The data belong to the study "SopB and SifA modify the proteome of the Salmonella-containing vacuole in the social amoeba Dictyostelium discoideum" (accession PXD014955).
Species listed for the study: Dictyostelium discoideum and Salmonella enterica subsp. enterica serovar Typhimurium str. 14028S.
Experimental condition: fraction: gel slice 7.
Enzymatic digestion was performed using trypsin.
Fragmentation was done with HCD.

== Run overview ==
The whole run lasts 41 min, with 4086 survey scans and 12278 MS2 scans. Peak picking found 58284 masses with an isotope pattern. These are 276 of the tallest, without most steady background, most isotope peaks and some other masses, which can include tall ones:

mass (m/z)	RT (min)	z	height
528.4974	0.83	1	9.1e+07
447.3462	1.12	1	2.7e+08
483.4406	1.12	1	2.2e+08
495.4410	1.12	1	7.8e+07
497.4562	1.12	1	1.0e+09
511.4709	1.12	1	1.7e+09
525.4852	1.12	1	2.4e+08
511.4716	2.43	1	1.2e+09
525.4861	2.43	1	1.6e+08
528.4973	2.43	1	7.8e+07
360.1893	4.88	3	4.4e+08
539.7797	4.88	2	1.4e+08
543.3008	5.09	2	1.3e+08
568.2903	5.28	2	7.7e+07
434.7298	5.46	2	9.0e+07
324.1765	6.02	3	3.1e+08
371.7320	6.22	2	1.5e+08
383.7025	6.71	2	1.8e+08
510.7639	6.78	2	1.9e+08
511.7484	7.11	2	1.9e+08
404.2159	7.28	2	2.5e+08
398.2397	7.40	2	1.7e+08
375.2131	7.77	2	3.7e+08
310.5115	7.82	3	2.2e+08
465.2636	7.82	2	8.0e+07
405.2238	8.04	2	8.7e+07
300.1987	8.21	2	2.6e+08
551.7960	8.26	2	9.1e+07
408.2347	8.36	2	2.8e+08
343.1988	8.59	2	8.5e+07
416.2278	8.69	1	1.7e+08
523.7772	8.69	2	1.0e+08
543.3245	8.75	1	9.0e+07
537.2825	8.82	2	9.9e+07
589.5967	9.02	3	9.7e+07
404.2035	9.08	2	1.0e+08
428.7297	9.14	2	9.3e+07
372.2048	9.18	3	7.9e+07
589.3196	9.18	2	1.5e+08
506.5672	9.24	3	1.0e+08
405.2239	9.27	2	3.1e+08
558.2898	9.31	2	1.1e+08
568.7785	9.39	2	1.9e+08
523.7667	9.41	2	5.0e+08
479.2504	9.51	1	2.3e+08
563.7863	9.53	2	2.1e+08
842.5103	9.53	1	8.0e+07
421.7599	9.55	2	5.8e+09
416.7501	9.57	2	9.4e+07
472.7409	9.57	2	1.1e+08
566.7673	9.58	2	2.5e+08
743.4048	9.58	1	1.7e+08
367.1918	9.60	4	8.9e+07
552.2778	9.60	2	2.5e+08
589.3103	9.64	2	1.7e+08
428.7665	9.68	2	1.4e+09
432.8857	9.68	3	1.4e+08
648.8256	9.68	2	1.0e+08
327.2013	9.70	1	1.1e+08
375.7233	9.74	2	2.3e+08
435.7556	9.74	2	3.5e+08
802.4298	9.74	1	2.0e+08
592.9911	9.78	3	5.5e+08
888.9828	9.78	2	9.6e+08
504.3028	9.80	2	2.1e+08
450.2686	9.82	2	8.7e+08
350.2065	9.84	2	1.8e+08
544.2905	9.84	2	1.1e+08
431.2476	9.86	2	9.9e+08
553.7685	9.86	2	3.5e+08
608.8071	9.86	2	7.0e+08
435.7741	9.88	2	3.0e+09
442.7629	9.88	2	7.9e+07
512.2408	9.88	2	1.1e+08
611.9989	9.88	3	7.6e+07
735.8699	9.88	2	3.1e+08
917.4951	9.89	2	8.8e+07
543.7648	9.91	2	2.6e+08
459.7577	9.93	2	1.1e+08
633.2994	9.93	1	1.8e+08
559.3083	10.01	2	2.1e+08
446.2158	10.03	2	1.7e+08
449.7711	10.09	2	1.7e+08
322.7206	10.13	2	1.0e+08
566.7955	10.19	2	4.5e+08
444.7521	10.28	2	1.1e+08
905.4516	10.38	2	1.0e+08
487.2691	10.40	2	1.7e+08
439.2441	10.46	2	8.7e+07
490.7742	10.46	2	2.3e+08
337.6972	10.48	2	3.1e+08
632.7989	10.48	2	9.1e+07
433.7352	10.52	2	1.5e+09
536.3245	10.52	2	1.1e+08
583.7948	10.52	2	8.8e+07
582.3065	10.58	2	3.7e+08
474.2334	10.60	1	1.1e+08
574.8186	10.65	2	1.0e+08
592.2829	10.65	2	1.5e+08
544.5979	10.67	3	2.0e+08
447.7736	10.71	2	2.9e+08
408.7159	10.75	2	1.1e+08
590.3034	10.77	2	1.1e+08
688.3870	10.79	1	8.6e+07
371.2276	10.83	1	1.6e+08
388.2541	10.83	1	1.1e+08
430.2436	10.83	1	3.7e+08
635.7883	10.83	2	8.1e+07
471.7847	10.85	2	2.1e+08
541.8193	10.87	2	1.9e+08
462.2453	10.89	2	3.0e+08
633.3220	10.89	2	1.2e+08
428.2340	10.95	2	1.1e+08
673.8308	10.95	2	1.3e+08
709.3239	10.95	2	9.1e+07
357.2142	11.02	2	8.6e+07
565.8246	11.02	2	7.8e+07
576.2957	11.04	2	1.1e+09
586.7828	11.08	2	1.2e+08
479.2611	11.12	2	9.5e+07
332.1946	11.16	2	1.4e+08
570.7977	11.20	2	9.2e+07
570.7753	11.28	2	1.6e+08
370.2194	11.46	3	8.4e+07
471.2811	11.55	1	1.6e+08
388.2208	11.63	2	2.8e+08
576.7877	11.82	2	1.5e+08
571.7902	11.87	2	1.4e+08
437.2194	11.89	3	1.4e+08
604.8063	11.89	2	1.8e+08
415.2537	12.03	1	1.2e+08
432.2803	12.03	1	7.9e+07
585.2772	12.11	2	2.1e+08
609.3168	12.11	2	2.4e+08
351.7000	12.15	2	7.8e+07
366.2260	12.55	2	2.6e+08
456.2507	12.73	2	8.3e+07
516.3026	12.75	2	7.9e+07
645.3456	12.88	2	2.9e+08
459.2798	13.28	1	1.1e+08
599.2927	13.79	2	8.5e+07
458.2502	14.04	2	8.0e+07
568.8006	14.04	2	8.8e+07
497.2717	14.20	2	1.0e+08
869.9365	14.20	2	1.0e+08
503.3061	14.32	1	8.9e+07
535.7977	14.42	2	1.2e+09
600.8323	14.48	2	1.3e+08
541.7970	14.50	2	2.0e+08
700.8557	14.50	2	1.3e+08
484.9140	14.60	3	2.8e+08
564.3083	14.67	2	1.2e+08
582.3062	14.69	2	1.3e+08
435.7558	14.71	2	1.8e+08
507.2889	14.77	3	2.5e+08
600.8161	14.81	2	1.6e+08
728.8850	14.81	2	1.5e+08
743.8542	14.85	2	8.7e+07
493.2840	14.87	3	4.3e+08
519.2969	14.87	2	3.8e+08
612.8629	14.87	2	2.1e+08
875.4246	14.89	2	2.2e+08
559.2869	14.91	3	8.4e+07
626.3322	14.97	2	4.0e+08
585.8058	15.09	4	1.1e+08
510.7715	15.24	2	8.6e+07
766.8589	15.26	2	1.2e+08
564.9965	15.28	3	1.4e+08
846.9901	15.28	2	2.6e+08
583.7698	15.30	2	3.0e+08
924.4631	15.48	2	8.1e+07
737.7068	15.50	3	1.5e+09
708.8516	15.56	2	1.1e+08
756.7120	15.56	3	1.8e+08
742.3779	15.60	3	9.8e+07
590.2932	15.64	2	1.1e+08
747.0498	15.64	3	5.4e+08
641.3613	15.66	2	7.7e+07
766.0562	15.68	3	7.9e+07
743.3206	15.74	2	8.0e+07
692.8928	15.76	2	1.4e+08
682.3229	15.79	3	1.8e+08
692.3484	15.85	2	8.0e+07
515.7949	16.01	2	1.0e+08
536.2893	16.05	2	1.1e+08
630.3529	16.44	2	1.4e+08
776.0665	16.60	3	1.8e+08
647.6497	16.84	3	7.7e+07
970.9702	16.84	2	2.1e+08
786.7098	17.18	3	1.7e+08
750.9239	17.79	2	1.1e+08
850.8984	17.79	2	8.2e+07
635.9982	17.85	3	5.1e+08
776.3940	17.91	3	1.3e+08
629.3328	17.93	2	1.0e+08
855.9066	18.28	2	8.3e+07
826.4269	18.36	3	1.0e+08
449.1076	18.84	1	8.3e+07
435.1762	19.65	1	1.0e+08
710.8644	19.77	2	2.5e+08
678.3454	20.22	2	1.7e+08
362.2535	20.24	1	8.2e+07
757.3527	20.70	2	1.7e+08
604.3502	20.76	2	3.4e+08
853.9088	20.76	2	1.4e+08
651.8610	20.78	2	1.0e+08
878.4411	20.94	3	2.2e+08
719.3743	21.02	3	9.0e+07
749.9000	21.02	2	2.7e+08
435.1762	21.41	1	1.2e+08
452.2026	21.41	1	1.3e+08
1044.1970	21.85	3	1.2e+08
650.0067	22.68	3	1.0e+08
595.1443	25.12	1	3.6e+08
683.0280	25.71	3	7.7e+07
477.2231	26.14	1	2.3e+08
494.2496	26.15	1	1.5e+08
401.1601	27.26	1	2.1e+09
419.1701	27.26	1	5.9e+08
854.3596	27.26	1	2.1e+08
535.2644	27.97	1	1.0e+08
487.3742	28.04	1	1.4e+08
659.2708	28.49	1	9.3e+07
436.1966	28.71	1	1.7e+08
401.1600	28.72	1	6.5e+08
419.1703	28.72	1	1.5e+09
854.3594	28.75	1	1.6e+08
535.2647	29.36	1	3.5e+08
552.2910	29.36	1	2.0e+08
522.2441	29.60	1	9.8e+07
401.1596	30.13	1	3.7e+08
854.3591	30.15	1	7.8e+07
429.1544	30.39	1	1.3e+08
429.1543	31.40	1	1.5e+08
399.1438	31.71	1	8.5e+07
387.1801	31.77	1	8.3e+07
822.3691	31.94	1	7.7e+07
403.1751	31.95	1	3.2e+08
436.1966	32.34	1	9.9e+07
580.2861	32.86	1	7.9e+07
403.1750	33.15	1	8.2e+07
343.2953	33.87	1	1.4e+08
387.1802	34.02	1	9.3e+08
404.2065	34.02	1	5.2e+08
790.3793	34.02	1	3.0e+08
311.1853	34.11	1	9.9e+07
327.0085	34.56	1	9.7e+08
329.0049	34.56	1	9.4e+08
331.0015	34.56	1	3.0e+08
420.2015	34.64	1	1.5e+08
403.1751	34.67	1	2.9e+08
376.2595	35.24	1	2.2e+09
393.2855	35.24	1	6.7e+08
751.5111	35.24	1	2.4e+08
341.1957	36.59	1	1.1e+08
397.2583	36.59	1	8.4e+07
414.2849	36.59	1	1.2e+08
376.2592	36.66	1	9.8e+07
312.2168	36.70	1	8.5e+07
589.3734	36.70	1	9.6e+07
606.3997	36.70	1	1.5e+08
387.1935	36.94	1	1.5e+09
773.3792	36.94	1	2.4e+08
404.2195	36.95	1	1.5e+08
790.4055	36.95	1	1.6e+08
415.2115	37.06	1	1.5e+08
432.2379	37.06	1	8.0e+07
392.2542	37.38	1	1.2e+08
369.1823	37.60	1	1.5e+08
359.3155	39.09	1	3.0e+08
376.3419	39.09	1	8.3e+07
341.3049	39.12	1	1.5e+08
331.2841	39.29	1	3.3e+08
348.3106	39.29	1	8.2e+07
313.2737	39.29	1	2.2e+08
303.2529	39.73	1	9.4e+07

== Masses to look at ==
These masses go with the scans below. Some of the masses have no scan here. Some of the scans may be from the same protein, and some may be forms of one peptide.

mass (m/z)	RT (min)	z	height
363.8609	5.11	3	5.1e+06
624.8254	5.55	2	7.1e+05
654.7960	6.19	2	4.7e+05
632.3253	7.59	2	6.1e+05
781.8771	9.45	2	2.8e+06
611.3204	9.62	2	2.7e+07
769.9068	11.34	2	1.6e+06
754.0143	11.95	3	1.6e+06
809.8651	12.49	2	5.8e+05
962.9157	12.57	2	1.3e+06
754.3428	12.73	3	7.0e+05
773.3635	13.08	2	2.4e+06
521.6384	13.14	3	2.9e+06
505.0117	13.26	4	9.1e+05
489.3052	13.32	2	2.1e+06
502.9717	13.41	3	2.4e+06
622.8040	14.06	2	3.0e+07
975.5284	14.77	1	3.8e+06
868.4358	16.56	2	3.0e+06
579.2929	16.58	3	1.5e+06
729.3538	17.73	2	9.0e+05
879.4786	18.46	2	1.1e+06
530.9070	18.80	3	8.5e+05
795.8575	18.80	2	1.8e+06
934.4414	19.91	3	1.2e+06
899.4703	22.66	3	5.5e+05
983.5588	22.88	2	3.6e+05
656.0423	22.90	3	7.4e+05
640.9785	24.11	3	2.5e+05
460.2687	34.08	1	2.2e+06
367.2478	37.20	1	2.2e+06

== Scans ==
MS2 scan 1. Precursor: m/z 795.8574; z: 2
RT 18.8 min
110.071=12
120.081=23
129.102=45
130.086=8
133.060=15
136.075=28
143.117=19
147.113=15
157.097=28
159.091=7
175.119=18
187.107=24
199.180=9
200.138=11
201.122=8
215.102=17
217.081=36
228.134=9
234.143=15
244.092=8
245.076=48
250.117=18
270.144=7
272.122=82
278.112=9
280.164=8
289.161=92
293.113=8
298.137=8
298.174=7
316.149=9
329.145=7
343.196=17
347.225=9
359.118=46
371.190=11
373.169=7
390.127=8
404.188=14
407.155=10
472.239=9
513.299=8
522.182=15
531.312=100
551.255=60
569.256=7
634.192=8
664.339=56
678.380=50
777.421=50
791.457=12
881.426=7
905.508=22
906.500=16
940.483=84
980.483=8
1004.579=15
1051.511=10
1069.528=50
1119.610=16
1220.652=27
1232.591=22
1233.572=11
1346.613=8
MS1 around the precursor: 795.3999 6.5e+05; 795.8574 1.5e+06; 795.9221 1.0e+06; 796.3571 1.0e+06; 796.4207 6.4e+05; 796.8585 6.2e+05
Candidates, best first:
- DENYEYLIFDNR, probability 99%
Peak annotations: immonium F (120.081), immonium Y (136.075), y1+ (175.119), a2+ (217.081), EN internal (244.092), b2+ (245.076), NY-CO internal (250.117), NY internal (278.112), y2+ (289.161), YE internal (293.113), b3+ (359.118), y3+ (404.188), ENY internal (407.155), b4+ (522.182), y4+ (551.255), YEYL internal (569.256), b5-NH3+ (634.192), y5+ (664.339), y6+ (777.421), y7+ (940.483), y8-H2O+ (1051.511), y8+ (1069.528), y9+ (1232.591)

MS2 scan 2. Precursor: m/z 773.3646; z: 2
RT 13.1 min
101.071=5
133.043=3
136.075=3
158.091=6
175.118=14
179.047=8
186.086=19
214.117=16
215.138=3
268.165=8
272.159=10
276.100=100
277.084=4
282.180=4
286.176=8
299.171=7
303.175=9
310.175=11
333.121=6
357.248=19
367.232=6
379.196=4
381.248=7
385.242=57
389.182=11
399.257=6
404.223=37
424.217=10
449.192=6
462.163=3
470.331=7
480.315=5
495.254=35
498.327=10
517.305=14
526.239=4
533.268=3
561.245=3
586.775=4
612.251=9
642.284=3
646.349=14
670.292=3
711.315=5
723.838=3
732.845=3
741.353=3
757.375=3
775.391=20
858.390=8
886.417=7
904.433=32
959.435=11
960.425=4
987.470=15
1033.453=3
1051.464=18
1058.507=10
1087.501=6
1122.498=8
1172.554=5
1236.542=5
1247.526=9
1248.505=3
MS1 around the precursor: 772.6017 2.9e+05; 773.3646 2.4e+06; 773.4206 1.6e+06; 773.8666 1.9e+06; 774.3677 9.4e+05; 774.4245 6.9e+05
Candidates, best first:
- [Gln->pyro-Glu]-QVVNAM[Oxidation]EEEITQR, probability 99%
Peak annotations: immonium Q (101.071), y1-NH3+ (158.091), y1+ (175.118), a3+ (282.180), y2+ (303.175), b3+ (310.175), NAM[Oxidation] internal (333.121), y6-H2O++ (379.196), y3+ (404.223), b4+ (424.217), NAM[Oxidation]E internal (462.163), b5+ (495.254), y4+ (517.305), y8++ (526.239), b6+ (642.284), y5+ (646.349), y6-H2O+ (757.375), y6+ (775.391), y7-H2O+ (886.417), y7+ (904.433), y8-CH4SO+ (987.470), y8-H2O+ (1033.453), y8+ (1051.464), y9-CH4SO+ (1058.507), y9+ (1122.498), y10-CH4SO+ (1172.554), y10+ (1236.542)

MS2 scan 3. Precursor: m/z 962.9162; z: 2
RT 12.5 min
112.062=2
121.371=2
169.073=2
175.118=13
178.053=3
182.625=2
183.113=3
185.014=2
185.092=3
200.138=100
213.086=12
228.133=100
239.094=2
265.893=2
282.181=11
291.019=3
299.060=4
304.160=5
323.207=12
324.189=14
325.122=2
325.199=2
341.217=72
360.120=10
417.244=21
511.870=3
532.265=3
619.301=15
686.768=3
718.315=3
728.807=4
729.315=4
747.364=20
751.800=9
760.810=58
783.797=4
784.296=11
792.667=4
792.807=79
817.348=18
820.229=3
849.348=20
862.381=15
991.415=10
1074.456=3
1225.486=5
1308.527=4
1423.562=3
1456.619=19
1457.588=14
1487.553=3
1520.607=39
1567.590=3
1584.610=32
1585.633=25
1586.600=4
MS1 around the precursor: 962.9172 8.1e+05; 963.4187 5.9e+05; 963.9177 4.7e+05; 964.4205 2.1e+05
Candidates, best first:
- NLLPDM[Oxidation]SM[Oxidation]EDQSDLER, probability 99%
Peak annotations: y1+ (175.118), PD-CO internal (185.092), a2+ (200.138), PD internal (213.086), b2+ (228.133), y2+ (304.160), b3-H2O+ (323.207), b3-NH3+ (324.189), b3+ (341.217), PDM[Oxidation] internal (360.120), y3+ (417.244), y4+ (532.265), y5+ (619.301), y11++ (686.768), y6+ (747.364), y13-CH4SO++ (760.810), y13-H2O++ (783.797), y13-NH3++ (784.296), y13++ (792.807), y14-CH4SO++ (817.348), y14++ (849.348), y7+ (862.381), y10+ (1225.486), y11-CH4SO+ (1308.527), y12-CH4SO+ (1423.562), y12+ (1487.553), y13-CH4SO+ (1520.607), y13-NH3+ (1567.590), y13+ (1584.610)

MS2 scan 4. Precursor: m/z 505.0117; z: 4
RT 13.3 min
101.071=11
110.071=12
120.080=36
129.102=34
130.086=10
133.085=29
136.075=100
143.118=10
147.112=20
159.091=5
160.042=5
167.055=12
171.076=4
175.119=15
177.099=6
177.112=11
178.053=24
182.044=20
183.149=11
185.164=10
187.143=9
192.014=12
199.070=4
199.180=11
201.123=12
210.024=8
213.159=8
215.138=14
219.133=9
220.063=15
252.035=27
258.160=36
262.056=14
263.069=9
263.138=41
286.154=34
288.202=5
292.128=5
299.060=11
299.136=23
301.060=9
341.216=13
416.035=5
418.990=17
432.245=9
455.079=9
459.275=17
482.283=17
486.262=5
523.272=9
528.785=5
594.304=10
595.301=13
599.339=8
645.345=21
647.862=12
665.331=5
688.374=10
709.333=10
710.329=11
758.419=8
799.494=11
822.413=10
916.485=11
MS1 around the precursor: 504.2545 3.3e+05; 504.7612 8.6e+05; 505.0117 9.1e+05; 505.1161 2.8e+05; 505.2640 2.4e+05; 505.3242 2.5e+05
Candidates, best first:
- DM[Oxidation]ETTKPPAISALYGHIR picked at isotope +1, probability 98%
Peak annotations: immonium H (110.071), immonium Y (136.075), y1+ (175.119), b2-CH4SO+ (199.070), b2+ (263.069), y2+ (288.202), y12+++ (432.245), y4+ (482.283), y11++ (599.339), y5+ (645.345), y12++ (647.862)

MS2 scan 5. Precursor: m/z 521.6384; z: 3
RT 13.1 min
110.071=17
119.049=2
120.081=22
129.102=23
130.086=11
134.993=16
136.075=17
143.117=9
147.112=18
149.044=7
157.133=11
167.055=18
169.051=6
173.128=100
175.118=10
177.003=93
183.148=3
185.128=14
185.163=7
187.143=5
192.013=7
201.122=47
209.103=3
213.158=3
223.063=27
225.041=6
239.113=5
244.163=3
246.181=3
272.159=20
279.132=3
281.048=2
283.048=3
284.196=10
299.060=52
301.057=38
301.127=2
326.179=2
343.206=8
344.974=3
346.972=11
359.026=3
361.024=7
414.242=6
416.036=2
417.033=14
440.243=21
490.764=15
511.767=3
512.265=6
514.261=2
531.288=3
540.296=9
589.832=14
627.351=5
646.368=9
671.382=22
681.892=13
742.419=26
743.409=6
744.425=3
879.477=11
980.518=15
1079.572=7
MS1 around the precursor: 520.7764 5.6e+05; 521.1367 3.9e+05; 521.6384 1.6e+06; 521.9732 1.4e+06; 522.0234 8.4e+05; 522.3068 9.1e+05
Candidates, best first:
- SLALVVTHAGSLAPAR, probability 99%
Peak annotations: immonium H (110.071), LA-CO internal (157.133), a2+ (173.128), y1+ (175.118), LA internal (185.128), LV-CO internal (185.163), b2+ (201.122), HA internal (209.103), LV internal (213.158), TH internal (239.113), a3+ (244.163), b3+ (272.159), ALV internal (284.196), y3-NH3+ (326.179), y3+ (343.206), y4+ (414.242), y9++ (440.243), y10++ (490.764), y11-H2O++ (531.288), y11++ (540.296), y12++ (589.832), y13++ (646.368), y7+ (671.382), y14++ (681.892), y8+ (742.419), y9+ (879.477), y10+ (980.518), y11+ (1079.572)

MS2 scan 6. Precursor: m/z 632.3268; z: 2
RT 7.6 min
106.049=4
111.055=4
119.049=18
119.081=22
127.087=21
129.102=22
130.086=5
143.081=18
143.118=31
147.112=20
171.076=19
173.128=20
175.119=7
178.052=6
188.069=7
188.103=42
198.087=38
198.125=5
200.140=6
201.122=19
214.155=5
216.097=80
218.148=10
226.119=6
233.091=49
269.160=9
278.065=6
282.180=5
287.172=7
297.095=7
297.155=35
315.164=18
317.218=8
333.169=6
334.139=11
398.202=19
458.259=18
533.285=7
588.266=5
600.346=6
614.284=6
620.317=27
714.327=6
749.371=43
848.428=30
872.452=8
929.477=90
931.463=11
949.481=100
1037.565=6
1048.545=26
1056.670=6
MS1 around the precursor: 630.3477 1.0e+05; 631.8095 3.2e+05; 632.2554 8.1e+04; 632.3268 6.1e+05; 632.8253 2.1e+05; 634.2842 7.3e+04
Candidates, best first:
- NTVTVESSQ[Deamidated]VAK, probability 95%
Peak annotations: y1-H2O+ (129.102), y1-NH3+ (130.086), y1+ (147.112), a2+ (188.103), b2-H2O+ (198.087), y2-H2O+ (200.140), y2-NH3+ (201.122), b2+ (216.097), y2+ (218.148), a3+ (287.172), b3-H2O+ (297.155), b3+ (315.164), y3+ (317.218), b4-H2O+ (398.202), y5+ (533.285), y6+ (620.317), b7-NH3+ (714.327), y7+ (749.371), y8+ (848.428), y9-H2O+ (931.463), y9+ (949.481), y10+ (1048.545)

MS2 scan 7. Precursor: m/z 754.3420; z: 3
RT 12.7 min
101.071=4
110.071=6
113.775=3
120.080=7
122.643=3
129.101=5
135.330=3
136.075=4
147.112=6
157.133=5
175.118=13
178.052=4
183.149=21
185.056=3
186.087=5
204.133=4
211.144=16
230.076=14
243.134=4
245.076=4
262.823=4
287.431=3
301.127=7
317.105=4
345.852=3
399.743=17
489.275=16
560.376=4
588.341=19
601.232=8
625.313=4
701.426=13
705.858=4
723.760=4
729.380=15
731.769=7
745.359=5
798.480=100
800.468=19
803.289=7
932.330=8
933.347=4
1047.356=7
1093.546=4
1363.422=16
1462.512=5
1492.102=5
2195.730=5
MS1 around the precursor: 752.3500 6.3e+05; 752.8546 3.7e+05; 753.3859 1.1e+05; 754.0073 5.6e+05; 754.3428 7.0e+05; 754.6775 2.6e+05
Candidates, best first:
- HYGNESDEDSN[Deamidated]NVPLVSLNR picked at isotope +1, probability 50%
- HYGNESDEDSNN[Deamidated]VPLVSLNR picked at isotope +1, probability 35%
Peak annotations (first sequence): immonium H (110.071), immonium Y (136.075), y1+ (175.118), PL-CO internal (183.149), PL internal (211.144), N[Deamidated]N internal (230.076), DE internal (245.076), b2+ (301.127), SN[Deamidated]N internal (317.105), y7++ (399.743), y4+ (489.275), y5+ (588.341), b5+ (601.232), y6+ (701.426), b13++ (731.769), y7+ (798.480), b7+ (803.289), b8+ (932.330), b9+ (1047.356), b13+ (1462.512)

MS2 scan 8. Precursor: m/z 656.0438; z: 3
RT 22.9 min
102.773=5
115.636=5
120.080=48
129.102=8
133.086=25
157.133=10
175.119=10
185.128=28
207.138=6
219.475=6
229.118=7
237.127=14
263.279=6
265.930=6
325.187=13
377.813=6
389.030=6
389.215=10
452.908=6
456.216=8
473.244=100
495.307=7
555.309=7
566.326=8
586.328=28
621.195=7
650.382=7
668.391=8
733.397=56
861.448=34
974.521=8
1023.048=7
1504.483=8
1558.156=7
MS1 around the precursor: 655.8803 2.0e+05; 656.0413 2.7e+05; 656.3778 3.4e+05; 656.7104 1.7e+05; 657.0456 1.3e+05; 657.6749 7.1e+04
Candidates, best first:
- ALLEAGLPAGVIQFLPGSGR, probability 90%
Peak annotations: immonium F (120.080), a2+ (157.133), y1+ (175.119), b2+ (185.128), y5++ (237.127), PAGV internal (325.187), IQF internal (389.215), y5-NH3+ (456.216), y5+ (473.244), b6+ (555.309), PAGVIQ internal (566.326), y6+ (586.328), b7-H2O+ (650.382), b7+ (668.391), y7+ (733.397), y8+ (861.448)

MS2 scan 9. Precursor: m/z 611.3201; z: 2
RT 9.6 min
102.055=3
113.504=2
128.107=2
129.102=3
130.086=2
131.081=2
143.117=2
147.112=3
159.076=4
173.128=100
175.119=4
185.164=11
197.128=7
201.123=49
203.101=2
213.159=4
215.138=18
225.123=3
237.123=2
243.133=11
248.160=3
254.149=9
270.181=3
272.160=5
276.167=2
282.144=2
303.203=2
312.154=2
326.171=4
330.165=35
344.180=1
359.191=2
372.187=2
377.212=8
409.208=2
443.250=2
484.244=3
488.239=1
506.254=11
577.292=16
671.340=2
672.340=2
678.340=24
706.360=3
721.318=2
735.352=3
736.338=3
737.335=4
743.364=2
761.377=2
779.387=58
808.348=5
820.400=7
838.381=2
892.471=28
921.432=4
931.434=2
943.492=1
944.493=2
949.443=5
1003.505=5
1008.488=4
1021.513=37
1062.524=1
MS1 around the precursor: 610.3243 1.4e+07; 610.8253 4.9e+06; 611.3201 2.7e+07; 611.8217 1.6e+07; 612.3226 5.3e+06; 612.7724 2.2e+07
Candidates, best first:
- SIEITTAETTR, probability 99%
Peak annotations: immonium E (102.055), a2+ (173.128), y1+ (175.119), IT-H2O internal (197.128), b2+ (201.123), TT internal (203.101), IT internal (215.138), IE-H2O internal (225.123), IE internal (243.133), y2+ (276.167), b3-H2O+ (312.154), EIT-H2O internal (326.171), b3+ (330.165), EIT internal (344.180), y3+ (377.212), b4+ (443.250), y4+ (506.254), y5+ (577.292), y6+ (678.340), y7-H2O+ (761.377), y7+ (779.387), y8+ (892.471), y9-H2O+ (1003.505), y9+ (1021.513)

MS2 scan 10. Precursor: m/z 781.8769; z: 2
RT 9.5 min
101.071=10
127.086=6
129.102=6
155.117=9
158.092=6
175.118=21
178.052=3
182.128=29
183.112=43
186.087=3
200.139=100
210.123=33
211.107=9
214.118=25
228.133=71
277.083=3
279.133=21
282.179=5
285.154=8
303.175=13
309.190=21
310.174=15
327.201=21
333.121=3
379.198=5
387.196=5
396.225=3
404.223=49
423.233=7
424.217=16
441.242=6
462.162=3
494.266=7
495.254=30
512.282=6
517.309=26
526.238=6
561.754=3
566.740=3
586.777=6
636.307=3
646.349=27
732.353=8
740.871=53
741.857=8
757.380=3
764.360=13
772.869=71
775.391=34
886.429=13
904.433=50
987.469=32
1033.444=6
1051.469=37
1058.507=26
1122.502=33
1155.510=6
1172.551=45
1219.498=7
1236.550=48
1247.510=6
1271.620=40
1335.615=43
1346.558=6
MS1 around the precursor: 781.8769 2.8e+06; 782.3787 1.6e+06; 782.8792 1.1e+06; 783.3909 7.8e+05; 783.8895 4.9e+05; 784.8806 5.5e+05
Against scan 2, the neutral mass is about 17.02 Da heavier. Shared peaks include scan 2's y4+, y5+, y6+, y7+, y8+, y8++, y9+ and y10+. Shifted by that mass: scan 2's b3+ to 327.201, b4+ to 441.242, b5+ to 512.282.
Candidates, best first:
- QVVNAM[Oxidation]EEEITQR, probability 99%
Peak annotations: a1+ (101.071), y1-NH3+ (158.092), y1+ (175.118), NA internal (186.087), a2+ (200.139), b2-H2O+ (210.123), b2-NH3+ (211.107), VN internal (214.118), b2+ (228.133), M[Oxidation]E internal (277.083), VNA internal (285.154), y2+ (303.175), b3-H2O+ (309.190), b3-NH3+ (310.174), b3+ (327.201), NAM[Oxidation] internal (333.121), y6-H2O++ (379.198), y3-NH3+ (387.196), y3+ (404.223), b4-H2O+ (423.233), b4-NH3+ (424.217), b4+ (441.242), NAM[Oxidation]E internal (462.162), b5-H2O+ (494.266), b5-NH3+ (495.254), b5+ (512.282), y4+ (517.309), y8++ (526.238), y9++ (561.754), y5+ (646.349), y6-H2O+ (757.380), precursor-H2O++ (772.869), y6+ (775.391), y7-H2O+ (886.429), y7+ (904.433), y8-CH4SO+ (987.469), y8+ (1051.469), y9-CH4SO+ (1058.507), y9+ (1122.502), y10-CH4SO+ (1172.551), y10+ (1236.550), y11-CH4SO+ (1271.620), y11+ (1335.615)

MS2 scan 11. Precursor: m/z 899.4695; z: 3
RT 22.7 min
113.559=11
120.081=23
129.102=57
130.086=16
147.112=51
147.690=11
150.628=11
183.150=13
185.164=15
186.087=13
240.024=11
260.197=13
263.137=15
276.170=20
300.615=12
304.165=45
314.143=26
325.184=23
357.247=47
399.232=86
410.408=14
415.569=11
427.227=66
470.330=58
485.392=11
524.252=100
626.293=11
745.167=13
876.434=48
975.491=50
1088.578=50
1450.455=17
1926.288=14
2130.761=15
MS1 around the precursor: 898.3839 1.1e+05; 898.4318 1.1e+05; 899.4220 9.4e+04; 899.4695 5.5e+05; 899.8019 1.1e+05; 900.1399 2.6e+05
Candidates, best first:
- AGGAGIPAFYTSTGVGTVLVEEGGFPIK picked at isotope +1, probability 90%
Peak annotations: immonium F (120.081), y1-H2O+ (129.102), y1-NH3+ (130.086), y1+ (147.112), b3+ (186.087), y2+ (260.197), b5+ (314.143), y3+ (357.247), a6+ (399.232), b6+ (427.227), y8+ (876.434), y9+ (975.491), y10+ (1088.578)

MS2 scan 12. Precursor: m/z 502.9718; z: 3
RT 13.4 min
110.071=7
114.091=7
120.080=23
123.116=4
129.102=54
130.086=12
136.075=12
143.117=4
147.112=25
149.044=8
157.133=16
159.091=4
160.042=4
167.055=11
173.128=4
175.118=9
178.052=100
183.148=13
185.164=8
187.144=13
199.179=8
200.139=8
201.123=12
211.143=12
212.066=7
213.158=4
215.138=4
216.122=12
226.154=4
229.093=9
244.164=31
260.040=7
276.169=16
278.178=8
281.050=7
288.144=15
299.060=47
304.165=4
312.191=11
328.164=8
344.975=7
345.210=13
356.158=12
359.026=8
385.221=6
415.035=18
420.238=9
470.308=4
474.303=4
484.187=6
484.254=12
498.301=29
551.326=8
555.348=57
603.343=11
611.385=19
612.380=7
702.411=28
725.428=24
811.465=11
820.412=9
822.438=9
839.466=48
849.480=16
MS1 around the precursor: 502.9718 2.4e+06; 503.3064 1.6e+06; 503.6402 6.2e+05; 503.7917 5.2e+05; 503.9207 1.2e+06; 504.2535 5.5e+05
Candidates, best first:
- RVELINNIPITPK, probability 99%
Peak annotations: b2-NH3++ (120.080), y1-H2O+ (129.102), y1-NH3+ (130.086), y1+ (147.112), y2-H2O+ (226.154), y2+ (244.164), y5++ (278.178), PIT internal (312.191), y3+ (345.210), b3+ (385.221), b7++ (420.238), a4+ (470.308), b4+ (498.301), y5+ (555.348), b5+ (611.385), b6+ (725.428), b7-NH3+ (822.438), b7+ (839.466)

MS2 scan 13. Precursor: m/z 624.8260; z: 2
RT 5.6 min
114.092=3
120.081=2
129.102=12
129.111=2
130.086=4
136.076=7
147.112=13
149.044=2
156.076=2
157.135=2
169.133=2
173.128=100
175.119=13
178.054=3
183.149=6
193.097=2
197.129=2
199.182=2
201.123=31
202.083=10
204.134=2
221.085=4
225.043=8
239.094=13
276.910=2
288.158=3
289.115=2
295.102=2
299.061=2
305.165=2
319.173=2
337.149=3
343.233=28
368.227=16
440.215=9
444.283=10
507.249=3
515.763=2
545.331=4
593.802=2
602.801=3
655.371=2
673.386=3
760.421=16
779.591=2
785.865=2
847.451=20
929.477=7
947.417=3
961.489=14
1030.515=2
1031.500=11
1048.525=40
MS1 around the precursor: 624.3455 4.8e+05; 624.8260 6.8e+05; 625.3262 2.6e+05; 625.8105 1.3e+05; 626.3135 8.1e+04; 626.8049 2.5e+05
Candidates, best first:
- SLSNSSQTTPVK, probability 99%
Peak annotations: y1-H2O+ (129.102), y1-NH3+ (130.086), y1+ (147.112), PV-CO internal (169.133), a2+ (173.128), PV internal (197.129), b2+ (201.123), SN internal (202.083), b3+ (288.158), SNS internal (289.115), y3+ (343.233), y4+ (444.283), y10-H2O++ (515.763), y5+ (545.331), y6-H2O+ (655.371), y6+ (673.386), y7+ (760.421), y8+ (847.451), y9+ (961.489), y10-H2O+ (1030.515), y10-NH3+ (1031.500), y10+ (1048.525)

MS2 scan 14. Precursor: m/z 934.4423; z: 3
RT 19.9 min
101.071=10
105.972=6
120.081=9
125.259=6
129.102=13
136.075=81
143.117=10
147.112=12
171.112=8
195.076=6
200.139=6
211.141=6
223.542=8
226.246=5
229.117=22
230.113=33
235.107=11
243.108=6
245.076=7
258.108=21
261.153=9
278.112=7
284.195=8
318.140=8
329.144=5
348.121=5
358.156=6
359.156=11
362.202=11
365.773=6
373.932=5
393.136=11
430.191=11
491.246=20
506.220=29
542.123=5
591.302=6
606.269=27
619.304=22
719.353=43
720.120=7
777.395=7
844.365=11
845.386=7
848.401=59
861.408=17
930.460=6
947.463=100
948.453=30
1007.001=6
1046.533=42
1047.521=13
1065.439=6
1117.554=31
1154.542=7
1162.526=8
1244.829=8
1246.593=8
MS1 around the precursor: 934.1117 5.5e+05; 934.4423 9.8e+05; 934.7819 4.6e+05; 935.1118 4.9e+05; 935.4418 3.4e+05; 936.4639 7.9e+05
Candidates, best first:
- IDYNLNQTEAYTQEAVVEIDETNK picked at isotope +1, probability 98%
Peak annotations: immonium Q (101.071), y1-H2O+ (129.102), immonium Y (136.075), AV-CO internal (143.117), y1+ (147.112), AV internal (171.112), b2+ (229.117), QT internal (230.113), AY internal (235.107), NQ internal (243.108), DE internal (245.076), QE internal (258.108), y2+ (261.153), YN internal (278.112), QEA internal (329.144), EID internal (358.156), QTE internal (359.156), y3+ (362.202), DYN internal (393.136), QTEA internal (430.191), y4+ (491.246), b4+ (506.220), y5+ (606.269), b5+ (619.304), y6+ (719.353), b7-NH3+ (844.365), y7+ (848.401), b7+ (861.408), y8+ (947.463), y9+ (1046.533), y10+ (1117.554), b10+ (1162.526), y11+ (1246.593)

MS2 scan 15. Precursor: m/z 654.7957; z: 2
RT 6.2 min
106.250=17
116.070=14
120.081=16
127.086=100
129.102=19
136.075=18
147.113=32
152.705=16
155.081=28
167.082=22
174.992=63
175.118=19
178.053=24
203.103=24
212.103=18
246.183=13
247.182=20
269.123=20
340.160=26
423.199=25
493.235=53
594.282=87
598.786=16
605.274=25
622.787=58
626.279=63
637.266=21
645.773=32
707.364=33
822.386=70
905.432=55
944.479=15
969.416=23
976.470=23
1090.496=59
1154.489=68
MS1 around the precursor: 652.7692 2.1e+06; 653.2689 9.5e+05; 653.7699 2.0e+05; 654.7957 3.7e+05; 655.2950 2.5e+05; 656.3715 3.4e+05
Candidates, best first:
- GPGGAM[Oxidation]DLTSSGSR, probability 99%
Peak annotations: a2+ (127.086), b2+ (155.081), y1+ (175.118), b3+ (212.103), b4+ (269.123), b5+ (340.160), b6-CH4SO+ (423.199), y5+ (493.235), y6+ (594.282), y13++ (626.279), y7+ (707.364), y8+ (822.386), y9-CH4SO+ (905.432), y9+ (969.416), y10-CH4SO+ (976.470), y12+ (1154.489)

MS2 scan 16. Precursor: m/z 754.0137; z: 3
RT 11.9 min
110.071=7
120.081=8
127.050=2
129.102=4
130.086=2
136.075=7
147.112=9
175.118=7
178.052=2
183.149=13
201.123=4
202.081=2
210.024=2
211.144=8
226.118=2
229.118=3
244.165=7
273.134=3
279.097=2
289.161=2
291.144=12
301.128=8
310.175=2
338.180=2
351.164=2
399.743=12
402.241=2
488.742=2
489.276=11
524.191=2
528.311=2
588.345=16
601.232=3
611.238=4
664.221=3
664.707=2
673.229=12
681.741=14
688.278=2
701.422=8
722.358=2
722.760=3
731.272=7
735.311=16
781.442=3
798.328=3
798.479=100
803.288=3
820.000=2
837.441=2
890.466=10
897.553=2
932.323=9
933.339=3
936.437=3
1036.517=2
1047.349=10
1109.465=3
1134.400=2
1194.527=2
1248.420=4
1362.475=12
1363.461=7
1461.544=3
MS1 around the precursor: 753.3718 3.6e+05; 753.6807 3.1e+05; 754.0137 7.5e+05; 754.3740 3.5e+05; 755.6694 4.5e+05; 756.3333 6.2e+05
Candidates, best first:
- HYGNESDEDSNNVPLVSLNR picked at isotope +1, probability 99%
Peak annotations: immonium H (110.071), immonium Y (136.075), y1+ (175.118), PL-CO internal (183.149), SL internal (201.123), SN internal (202.081), PL internal (211.144), a2+ (273.134), y2+ (289.161), b2+ (301.128), y7++ (399.743), y3+ (402.241), y4+ (489.276), b9++ (524.191), y5+ (588.345), b5+ (601.232), b12-NH3++ (673.229), b12++ (681.741), b6+ (688.278), y6+ (701.422), b13-NH3++ (722.760), b13++ (731.272), y7-NH3+ (781.442), y7+ (798.479), b7+ (803.288), y8+ (897.553), b8+ (932.323), b9+ (1047.349), b10+ (1134.400), b11+ (1248.420), b12+ (1362.475), b13+ (1461.544)

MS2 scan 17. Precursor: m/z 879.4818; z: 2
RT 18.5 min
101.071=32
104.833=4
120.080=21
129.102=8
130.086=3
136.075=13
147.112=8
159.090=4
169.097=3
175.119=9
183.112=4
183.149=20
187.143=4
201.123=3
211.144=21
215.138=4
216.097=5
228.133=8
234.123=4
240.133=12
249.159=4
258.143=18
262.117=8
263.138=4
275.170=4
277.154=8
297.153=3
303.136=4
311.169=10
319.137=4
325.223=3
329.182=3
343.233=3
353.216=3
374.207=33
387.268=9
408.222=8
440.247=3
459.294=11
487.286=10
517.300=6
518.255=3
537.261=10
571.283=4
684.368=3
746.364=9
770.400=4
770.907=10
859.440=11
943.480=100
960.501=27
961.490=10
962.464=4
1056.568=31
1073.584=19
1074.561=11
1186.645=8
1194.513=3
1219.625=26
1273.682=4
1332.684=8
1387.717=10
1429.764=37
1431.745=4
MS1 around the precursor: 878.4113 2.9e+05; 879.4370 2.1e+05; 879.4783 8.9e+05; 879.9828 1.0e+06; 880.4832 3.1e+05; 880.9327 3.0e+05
Candidates, best first:
- VGTLNSLITLNDELQK, probability 99%
Peak annotations: immonium Q (101.071), a2+ (129.102), y1-NH3+ (130.086), y1+ (147.112), b3-H2O+ (240.133), b3+ (258.143), y2+ (275.170), TLN-H2O internal (311.169), TLN internal (329.182), b4-H2O+ (353.216), y4+ (517.300), y6+ (746.364), y7+ (859.440), y8-NH3+ (943.480), y8+ (960.501), y9-NH3+ (1056.568), y9+ (1073.584), y10+ (1186.645), y11+ (1273.682), y12+ (1387.717)

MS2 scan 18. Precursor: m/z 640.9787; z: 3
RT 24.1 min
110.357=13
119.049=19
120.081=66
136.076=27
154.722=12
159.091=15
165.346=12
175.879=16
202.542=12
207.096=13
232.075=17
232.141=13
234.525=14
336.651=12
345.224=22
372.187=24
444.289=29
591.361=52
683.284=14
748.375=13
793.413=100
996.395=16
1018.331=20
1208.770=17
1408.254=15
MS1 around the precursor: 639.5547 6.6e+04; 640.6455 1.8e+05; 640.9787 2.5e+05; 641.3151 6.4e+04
Candidates, best first:
- EFLAC[Carbamidomethyl]YETISDFVLGR picked at isotope +1, probability 90%
Peak annotations: immonium F (120.081), immonium Y (136.076), AC[Carbamidomethyl] internal (232.075), y2+ (232.141), y3+ (345.224), b3-H2O+ (372.187), y4+ (444.289), y5+ (591.361), y7+ (793.413)

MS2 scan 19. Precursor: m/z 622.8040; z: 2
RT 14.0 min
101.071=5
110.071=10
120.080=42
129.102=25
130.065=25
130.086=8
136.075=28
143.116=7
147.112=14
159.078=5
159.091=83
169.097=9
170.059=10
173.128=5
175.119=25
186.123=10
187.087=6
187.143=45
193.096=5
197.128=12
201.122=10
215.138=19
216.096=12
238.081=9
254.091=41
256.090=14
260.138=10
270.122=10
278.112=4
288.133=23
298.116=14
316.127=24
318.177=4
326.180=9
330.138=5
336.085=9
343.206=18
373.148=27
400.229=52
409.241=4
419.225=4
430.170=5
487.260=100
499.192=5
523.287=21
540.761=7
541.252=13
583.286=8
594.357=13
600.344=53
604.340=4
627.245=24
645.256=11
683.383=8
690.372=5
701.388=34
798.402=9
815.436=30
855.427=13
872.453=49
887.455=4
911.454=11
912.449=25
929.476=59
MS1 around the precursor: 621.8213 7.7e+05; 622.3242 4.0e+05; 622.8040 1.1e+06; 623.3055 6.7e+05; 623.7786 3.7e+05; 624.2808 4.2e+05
Candidates, best first: unidentified

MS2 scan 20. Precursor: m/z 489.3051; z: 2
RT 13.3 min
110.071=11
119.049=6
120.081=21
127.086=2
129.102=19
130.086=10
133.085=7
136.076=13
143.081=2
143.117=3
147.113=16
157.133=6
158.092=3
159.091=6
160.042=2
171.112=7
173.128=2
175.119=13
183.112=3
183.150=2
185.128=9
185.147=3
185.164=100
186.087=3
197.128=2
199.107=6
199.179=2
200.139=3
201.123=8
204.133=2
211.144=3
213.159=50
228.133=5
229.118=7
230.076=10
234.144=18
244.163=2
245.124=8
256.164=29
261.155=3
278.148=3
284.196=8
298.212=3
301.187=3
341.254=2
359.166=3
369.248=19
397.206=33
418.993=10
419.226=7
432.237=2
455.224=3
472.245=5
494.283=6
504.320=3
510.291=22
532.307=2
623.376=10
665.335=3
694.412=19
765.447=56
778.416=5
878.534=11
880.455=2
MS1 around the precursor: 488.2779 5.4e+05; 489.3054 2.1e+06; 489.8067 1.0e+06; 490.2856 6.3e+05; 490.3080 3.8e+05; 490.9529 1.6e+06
Candidates, best first:
- VLAAILYSK, probability 99%
Peak annotations: y1-H2O+ (129.102), y1-NH3+ (130.086), immonium Y (136.076), AA internal (143.081), y1+ (147.113), LA-CO internal (157.133), LA internal (185.128), a2+ (185.164), b2+ (213.159), y2+ (234.144), LAA internal (256.164), b3+ (284.196), AIL internal (298.212), LAAI internal (369.248), y3+ (397.206), y4+ (510.291), y5+ (623.376), y6+ (694.412), y7+ (765.447), y8+ (878.534)

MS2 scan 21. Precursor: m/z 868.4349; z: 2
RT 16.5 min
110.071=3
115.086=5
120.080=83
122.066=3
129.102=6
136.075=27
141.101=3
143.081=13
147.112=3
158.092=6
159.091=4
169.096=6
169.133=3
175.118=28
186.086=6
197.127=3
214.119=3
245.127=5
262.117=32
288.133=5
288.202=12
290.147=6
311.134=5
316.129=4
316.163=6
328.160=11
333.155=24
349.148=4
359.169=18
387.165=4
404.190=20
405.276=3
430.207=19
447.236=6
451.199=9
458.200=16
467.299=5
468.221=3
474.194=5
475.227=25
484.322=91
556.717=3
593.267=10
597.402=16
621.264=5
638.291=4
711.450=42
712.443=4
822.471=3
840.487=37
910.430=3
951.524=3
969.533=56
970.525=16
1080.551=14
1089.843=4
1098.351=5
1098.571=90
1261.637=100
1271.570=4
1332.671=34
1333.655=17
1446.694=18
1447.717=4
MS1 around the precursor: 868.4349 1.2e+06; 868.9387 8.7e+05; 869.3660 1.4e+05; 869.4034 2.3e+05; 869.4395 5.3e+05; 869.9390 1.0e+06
Candidates, best first:
- AAFNAYEEENLPVLR, probability 99%
Peak annotations: a2+ (115.086), immonium F (120.080), immonium Y (136.075), b2+ (143.081), y1-NH3+ (158.092), PV-CO internal (169.133), y1+ (175.118), NA internal (186.086), PV internal (197.127), FN internal (262.117), y2+ (288.202), b3+ (290.147), AFN internal (333.155), NAY internal (349.148), b4-NH3+ (387.165), b4+ (404.190), a5+ (447.236), b5-NH3+ (458.200), y4-NH3+ (467.299), b5+ (475.227), y4+ (484.322), y5+ (597.402), b6-NH3+ (621.264), b6+ (638.291), y6+ (711.450), y7-H2O+ (822.471), y7+ (840.487), y8-H2O+ (951.524), y8+ (969.533), y9-H2O+ (1080.551), y9+ (1098.571), y10+ (1261.637), y11+ (1332.671)

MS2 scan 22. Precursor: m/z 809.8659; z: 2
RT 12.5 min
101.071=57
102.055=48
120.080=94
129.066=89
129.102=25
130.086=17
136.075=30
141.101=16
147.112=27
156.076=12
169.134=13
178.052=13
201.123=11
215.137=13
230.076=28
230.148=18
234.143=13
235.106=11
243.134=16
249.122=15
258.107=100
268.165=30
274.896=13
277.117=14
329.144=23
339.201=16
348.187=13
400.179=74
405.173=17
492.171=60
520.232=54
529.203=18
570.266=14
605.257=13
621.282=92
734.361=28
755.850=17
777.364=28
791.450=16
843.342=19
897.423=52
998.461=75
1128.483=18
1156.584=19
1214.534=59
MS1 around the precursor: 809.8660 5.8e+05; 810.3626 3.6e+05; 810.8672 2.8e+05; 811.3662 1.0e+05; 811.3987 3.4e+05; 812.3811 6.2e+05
Candidates, best first:
- GAEFSETYLTGDNSK, probability 99%
Peak annotations: a2+ (101.071), immonium E (102.055), immonium F (120.080), b2+ (129.066), y1-H2O+ (129.102), y1-NH3+ (130.086), immonium Y (136.075), y1+ (147.112), LT internal (215.137), DN internal (230.076), y2+ (234.143), FS internal (235.106), EF-CO internal (249.122), b3+ (258.107), EF internal (277.117), y3+ (348.187), b4+ (405.173), y5+ (520.232), y6+ (621.282), y7+ (734.361), y8+ (897.423), y9+ (998.461), y11+ (1214.534)

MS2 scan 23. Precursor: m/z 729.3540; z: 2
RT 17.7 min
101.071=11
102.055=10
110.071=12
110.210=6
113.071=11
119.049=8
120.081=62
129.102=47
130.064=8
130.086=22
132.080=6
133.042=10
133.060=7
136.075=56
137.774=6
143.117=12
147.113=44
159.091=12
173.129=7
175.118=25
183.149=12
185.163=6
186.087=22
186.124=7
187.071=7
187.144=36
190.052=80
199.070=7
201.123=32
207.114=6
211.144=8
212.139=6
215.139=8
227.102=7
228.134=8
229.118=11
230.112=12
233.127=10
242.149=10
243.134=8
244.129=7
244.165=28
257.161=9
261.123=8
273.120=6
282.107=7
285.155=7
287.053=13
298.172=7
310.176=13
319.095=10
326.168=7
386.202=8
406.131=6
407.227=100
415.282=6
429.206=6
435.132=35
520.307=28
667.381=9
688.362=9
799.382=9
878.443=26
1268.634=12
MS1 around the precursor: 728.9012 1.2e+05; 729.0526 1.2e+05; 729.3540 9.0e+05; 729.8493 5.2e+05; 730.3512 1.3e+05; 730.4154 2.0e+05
Candidates, best first:
- [Acetyl]-M[Oxidation]ESGSQIFLPYK, probability 99%
Peak annotations: immonium Q (101.071), immonium E (102.055), immonium F (120.081), y1-H2O+ (129.102), y1-NH3+ (130.086), immonium Y (136.075), y1+ (147.113), LP-CO internal (183.149), b1+ (190.052), LP internal (211.144), PY-CO internal (233.127), QI internal (242.149), PY internal (261.123), GSQ internal (273.120), y2+ (310.176), b2+ (319.095), GSQI internal (386.202), b3+ (406.131), y3+ (407.227), y4+ (520.307), y5+ (667.381), y11+ (1268.634)

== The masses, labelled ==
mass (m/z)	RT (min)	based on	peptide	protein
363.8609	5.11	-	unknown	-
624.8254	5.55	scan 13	SLSNSSQTTPVK	svkA
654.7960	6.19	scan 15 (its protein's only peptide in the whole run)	GPGGAM[Oxidation]DLTSSGSR	oxct1 (rests on one peptide)
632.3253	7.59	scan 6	NTVTVESSQ[Deamidated]VAK	rpl27
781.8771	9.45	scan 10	QVVNAM[Oxidation]EEEITQR	syn16A
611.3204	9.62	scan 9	SIEITTAETTR	syn16A
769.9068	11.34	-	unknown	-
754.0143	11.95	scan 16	HYGNESDEDSNNVPLVSLNR picked at isotope +1	syn16A
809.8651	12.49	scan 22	GAEFSETYLTGDNSK	uox
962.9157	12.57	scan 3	NLLPDM[Oxidation]SM[Oxidation]EDQSDLER	syn16A
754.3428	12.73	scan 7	HYGNESDEDSN[Deamidated]NVPLVSLNR picked at isotope +1 (uncertain)	syn16A
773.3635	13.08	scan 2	[Gln->pyro-Glu]-QVVNAM[Oxidation]EEEITQR	syn16A
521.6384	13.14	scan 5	SLALVVTHAGSLAPAR	AB hydrolase-1 domain-containing protein (Q54G24)
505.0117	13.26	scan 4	DM[Oxidation]ETTKPPAISALYGHIR picked at isotope +1	AB hydrolase-1 domain-containing protein (Q54G24)
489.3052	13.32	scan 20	VLAAILYSK	AB hydrolase-1 domain-containing protein (Q54G24)
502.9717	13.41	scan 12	RVELINNIPITPK	AB hydrolase-1 domain-containing protein (Q54G24)
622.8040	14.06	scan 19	unknown	-
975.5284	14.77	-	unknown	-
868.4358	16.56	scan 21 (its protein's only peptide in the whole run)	AAFNAYEEENLPVLR	DDB_G0289893 (rests on one peptide)
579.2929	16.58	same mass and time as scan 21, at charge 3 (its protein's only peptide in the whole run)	AAFNAYEEENLPVLR	DDB_G0289893 (rests on one peptide)
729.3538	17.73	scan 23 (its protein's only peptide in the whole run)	[Acetyl]-M[Oxidation]ESGSQIFLPYK	wdr36 (rests on one peptide)
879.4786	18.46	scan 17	VGTLNSLITLNDELQK	vatC
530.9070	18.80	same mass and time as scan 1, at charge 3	DENYEYLIFDNR	AB hydrolase-1 domain-containing protein (Q54G24)
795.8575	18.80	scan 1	DENYEYLIFDNR	AB hydrolase-1 domain-containing protein (Q54G24)
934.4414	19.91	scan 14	IDYNLNQTEAYTQEAVVEIDETNK picked at isotope +1	syn16A
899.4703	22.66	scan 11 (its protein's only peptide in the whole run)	AGGAGIPAFYTSTGVGTVLVEEGGFPIK picked at isotope +1	oxct1 (rests on one peptide)
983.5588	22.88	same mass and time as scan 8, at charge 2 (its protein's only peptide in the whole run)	ALLEAGLPAGVIQFLPGSGR	DDB_G0283293 (rests on one peptide)
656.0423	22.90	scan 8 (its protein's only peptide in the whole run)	ALLEAGLPAGVIQFLPGSGR	DDB_G0283293 (rests on one peptide)
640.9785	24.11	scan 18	EFLAC[Carbamidomethyl]YETISDFVLGR picked at isotope +1	vatC
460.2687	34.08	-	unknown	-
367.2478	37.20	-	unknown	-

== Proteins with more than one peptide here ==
- Scans 1, 4, 5, 12 and 20: 5 peptides of AB hydrolase-1 domain-containing protein (DDB_G0290427, Q54G24). These scans cover residues 72-83, 141-156, 176-184, 210-227 and 306-318 of its 320 residues.
- Scans 2, 3, 7, 9, 10, 14 and 16: 5 peptides of t-SNARE family protein (syn16A, Q551H5). These scans cover residues 25-44, 96-122, 212-224 and 259-282 of its 314 residues.
- Scans 11 and 15: 2 peptides of Probable succinyl-CoA:3-ketoacid coenzyme A transferase, mitochondrial (oxct1, Q54JD9). These scans cover residues 133-160 and 413-426 of its 509 residues.
- Scans 17 and 18: 2 peptides of V-type proton ATPase subunit C (vatC, P54648). These scans cover residues 47-62 and 196-211 of its 368 residues.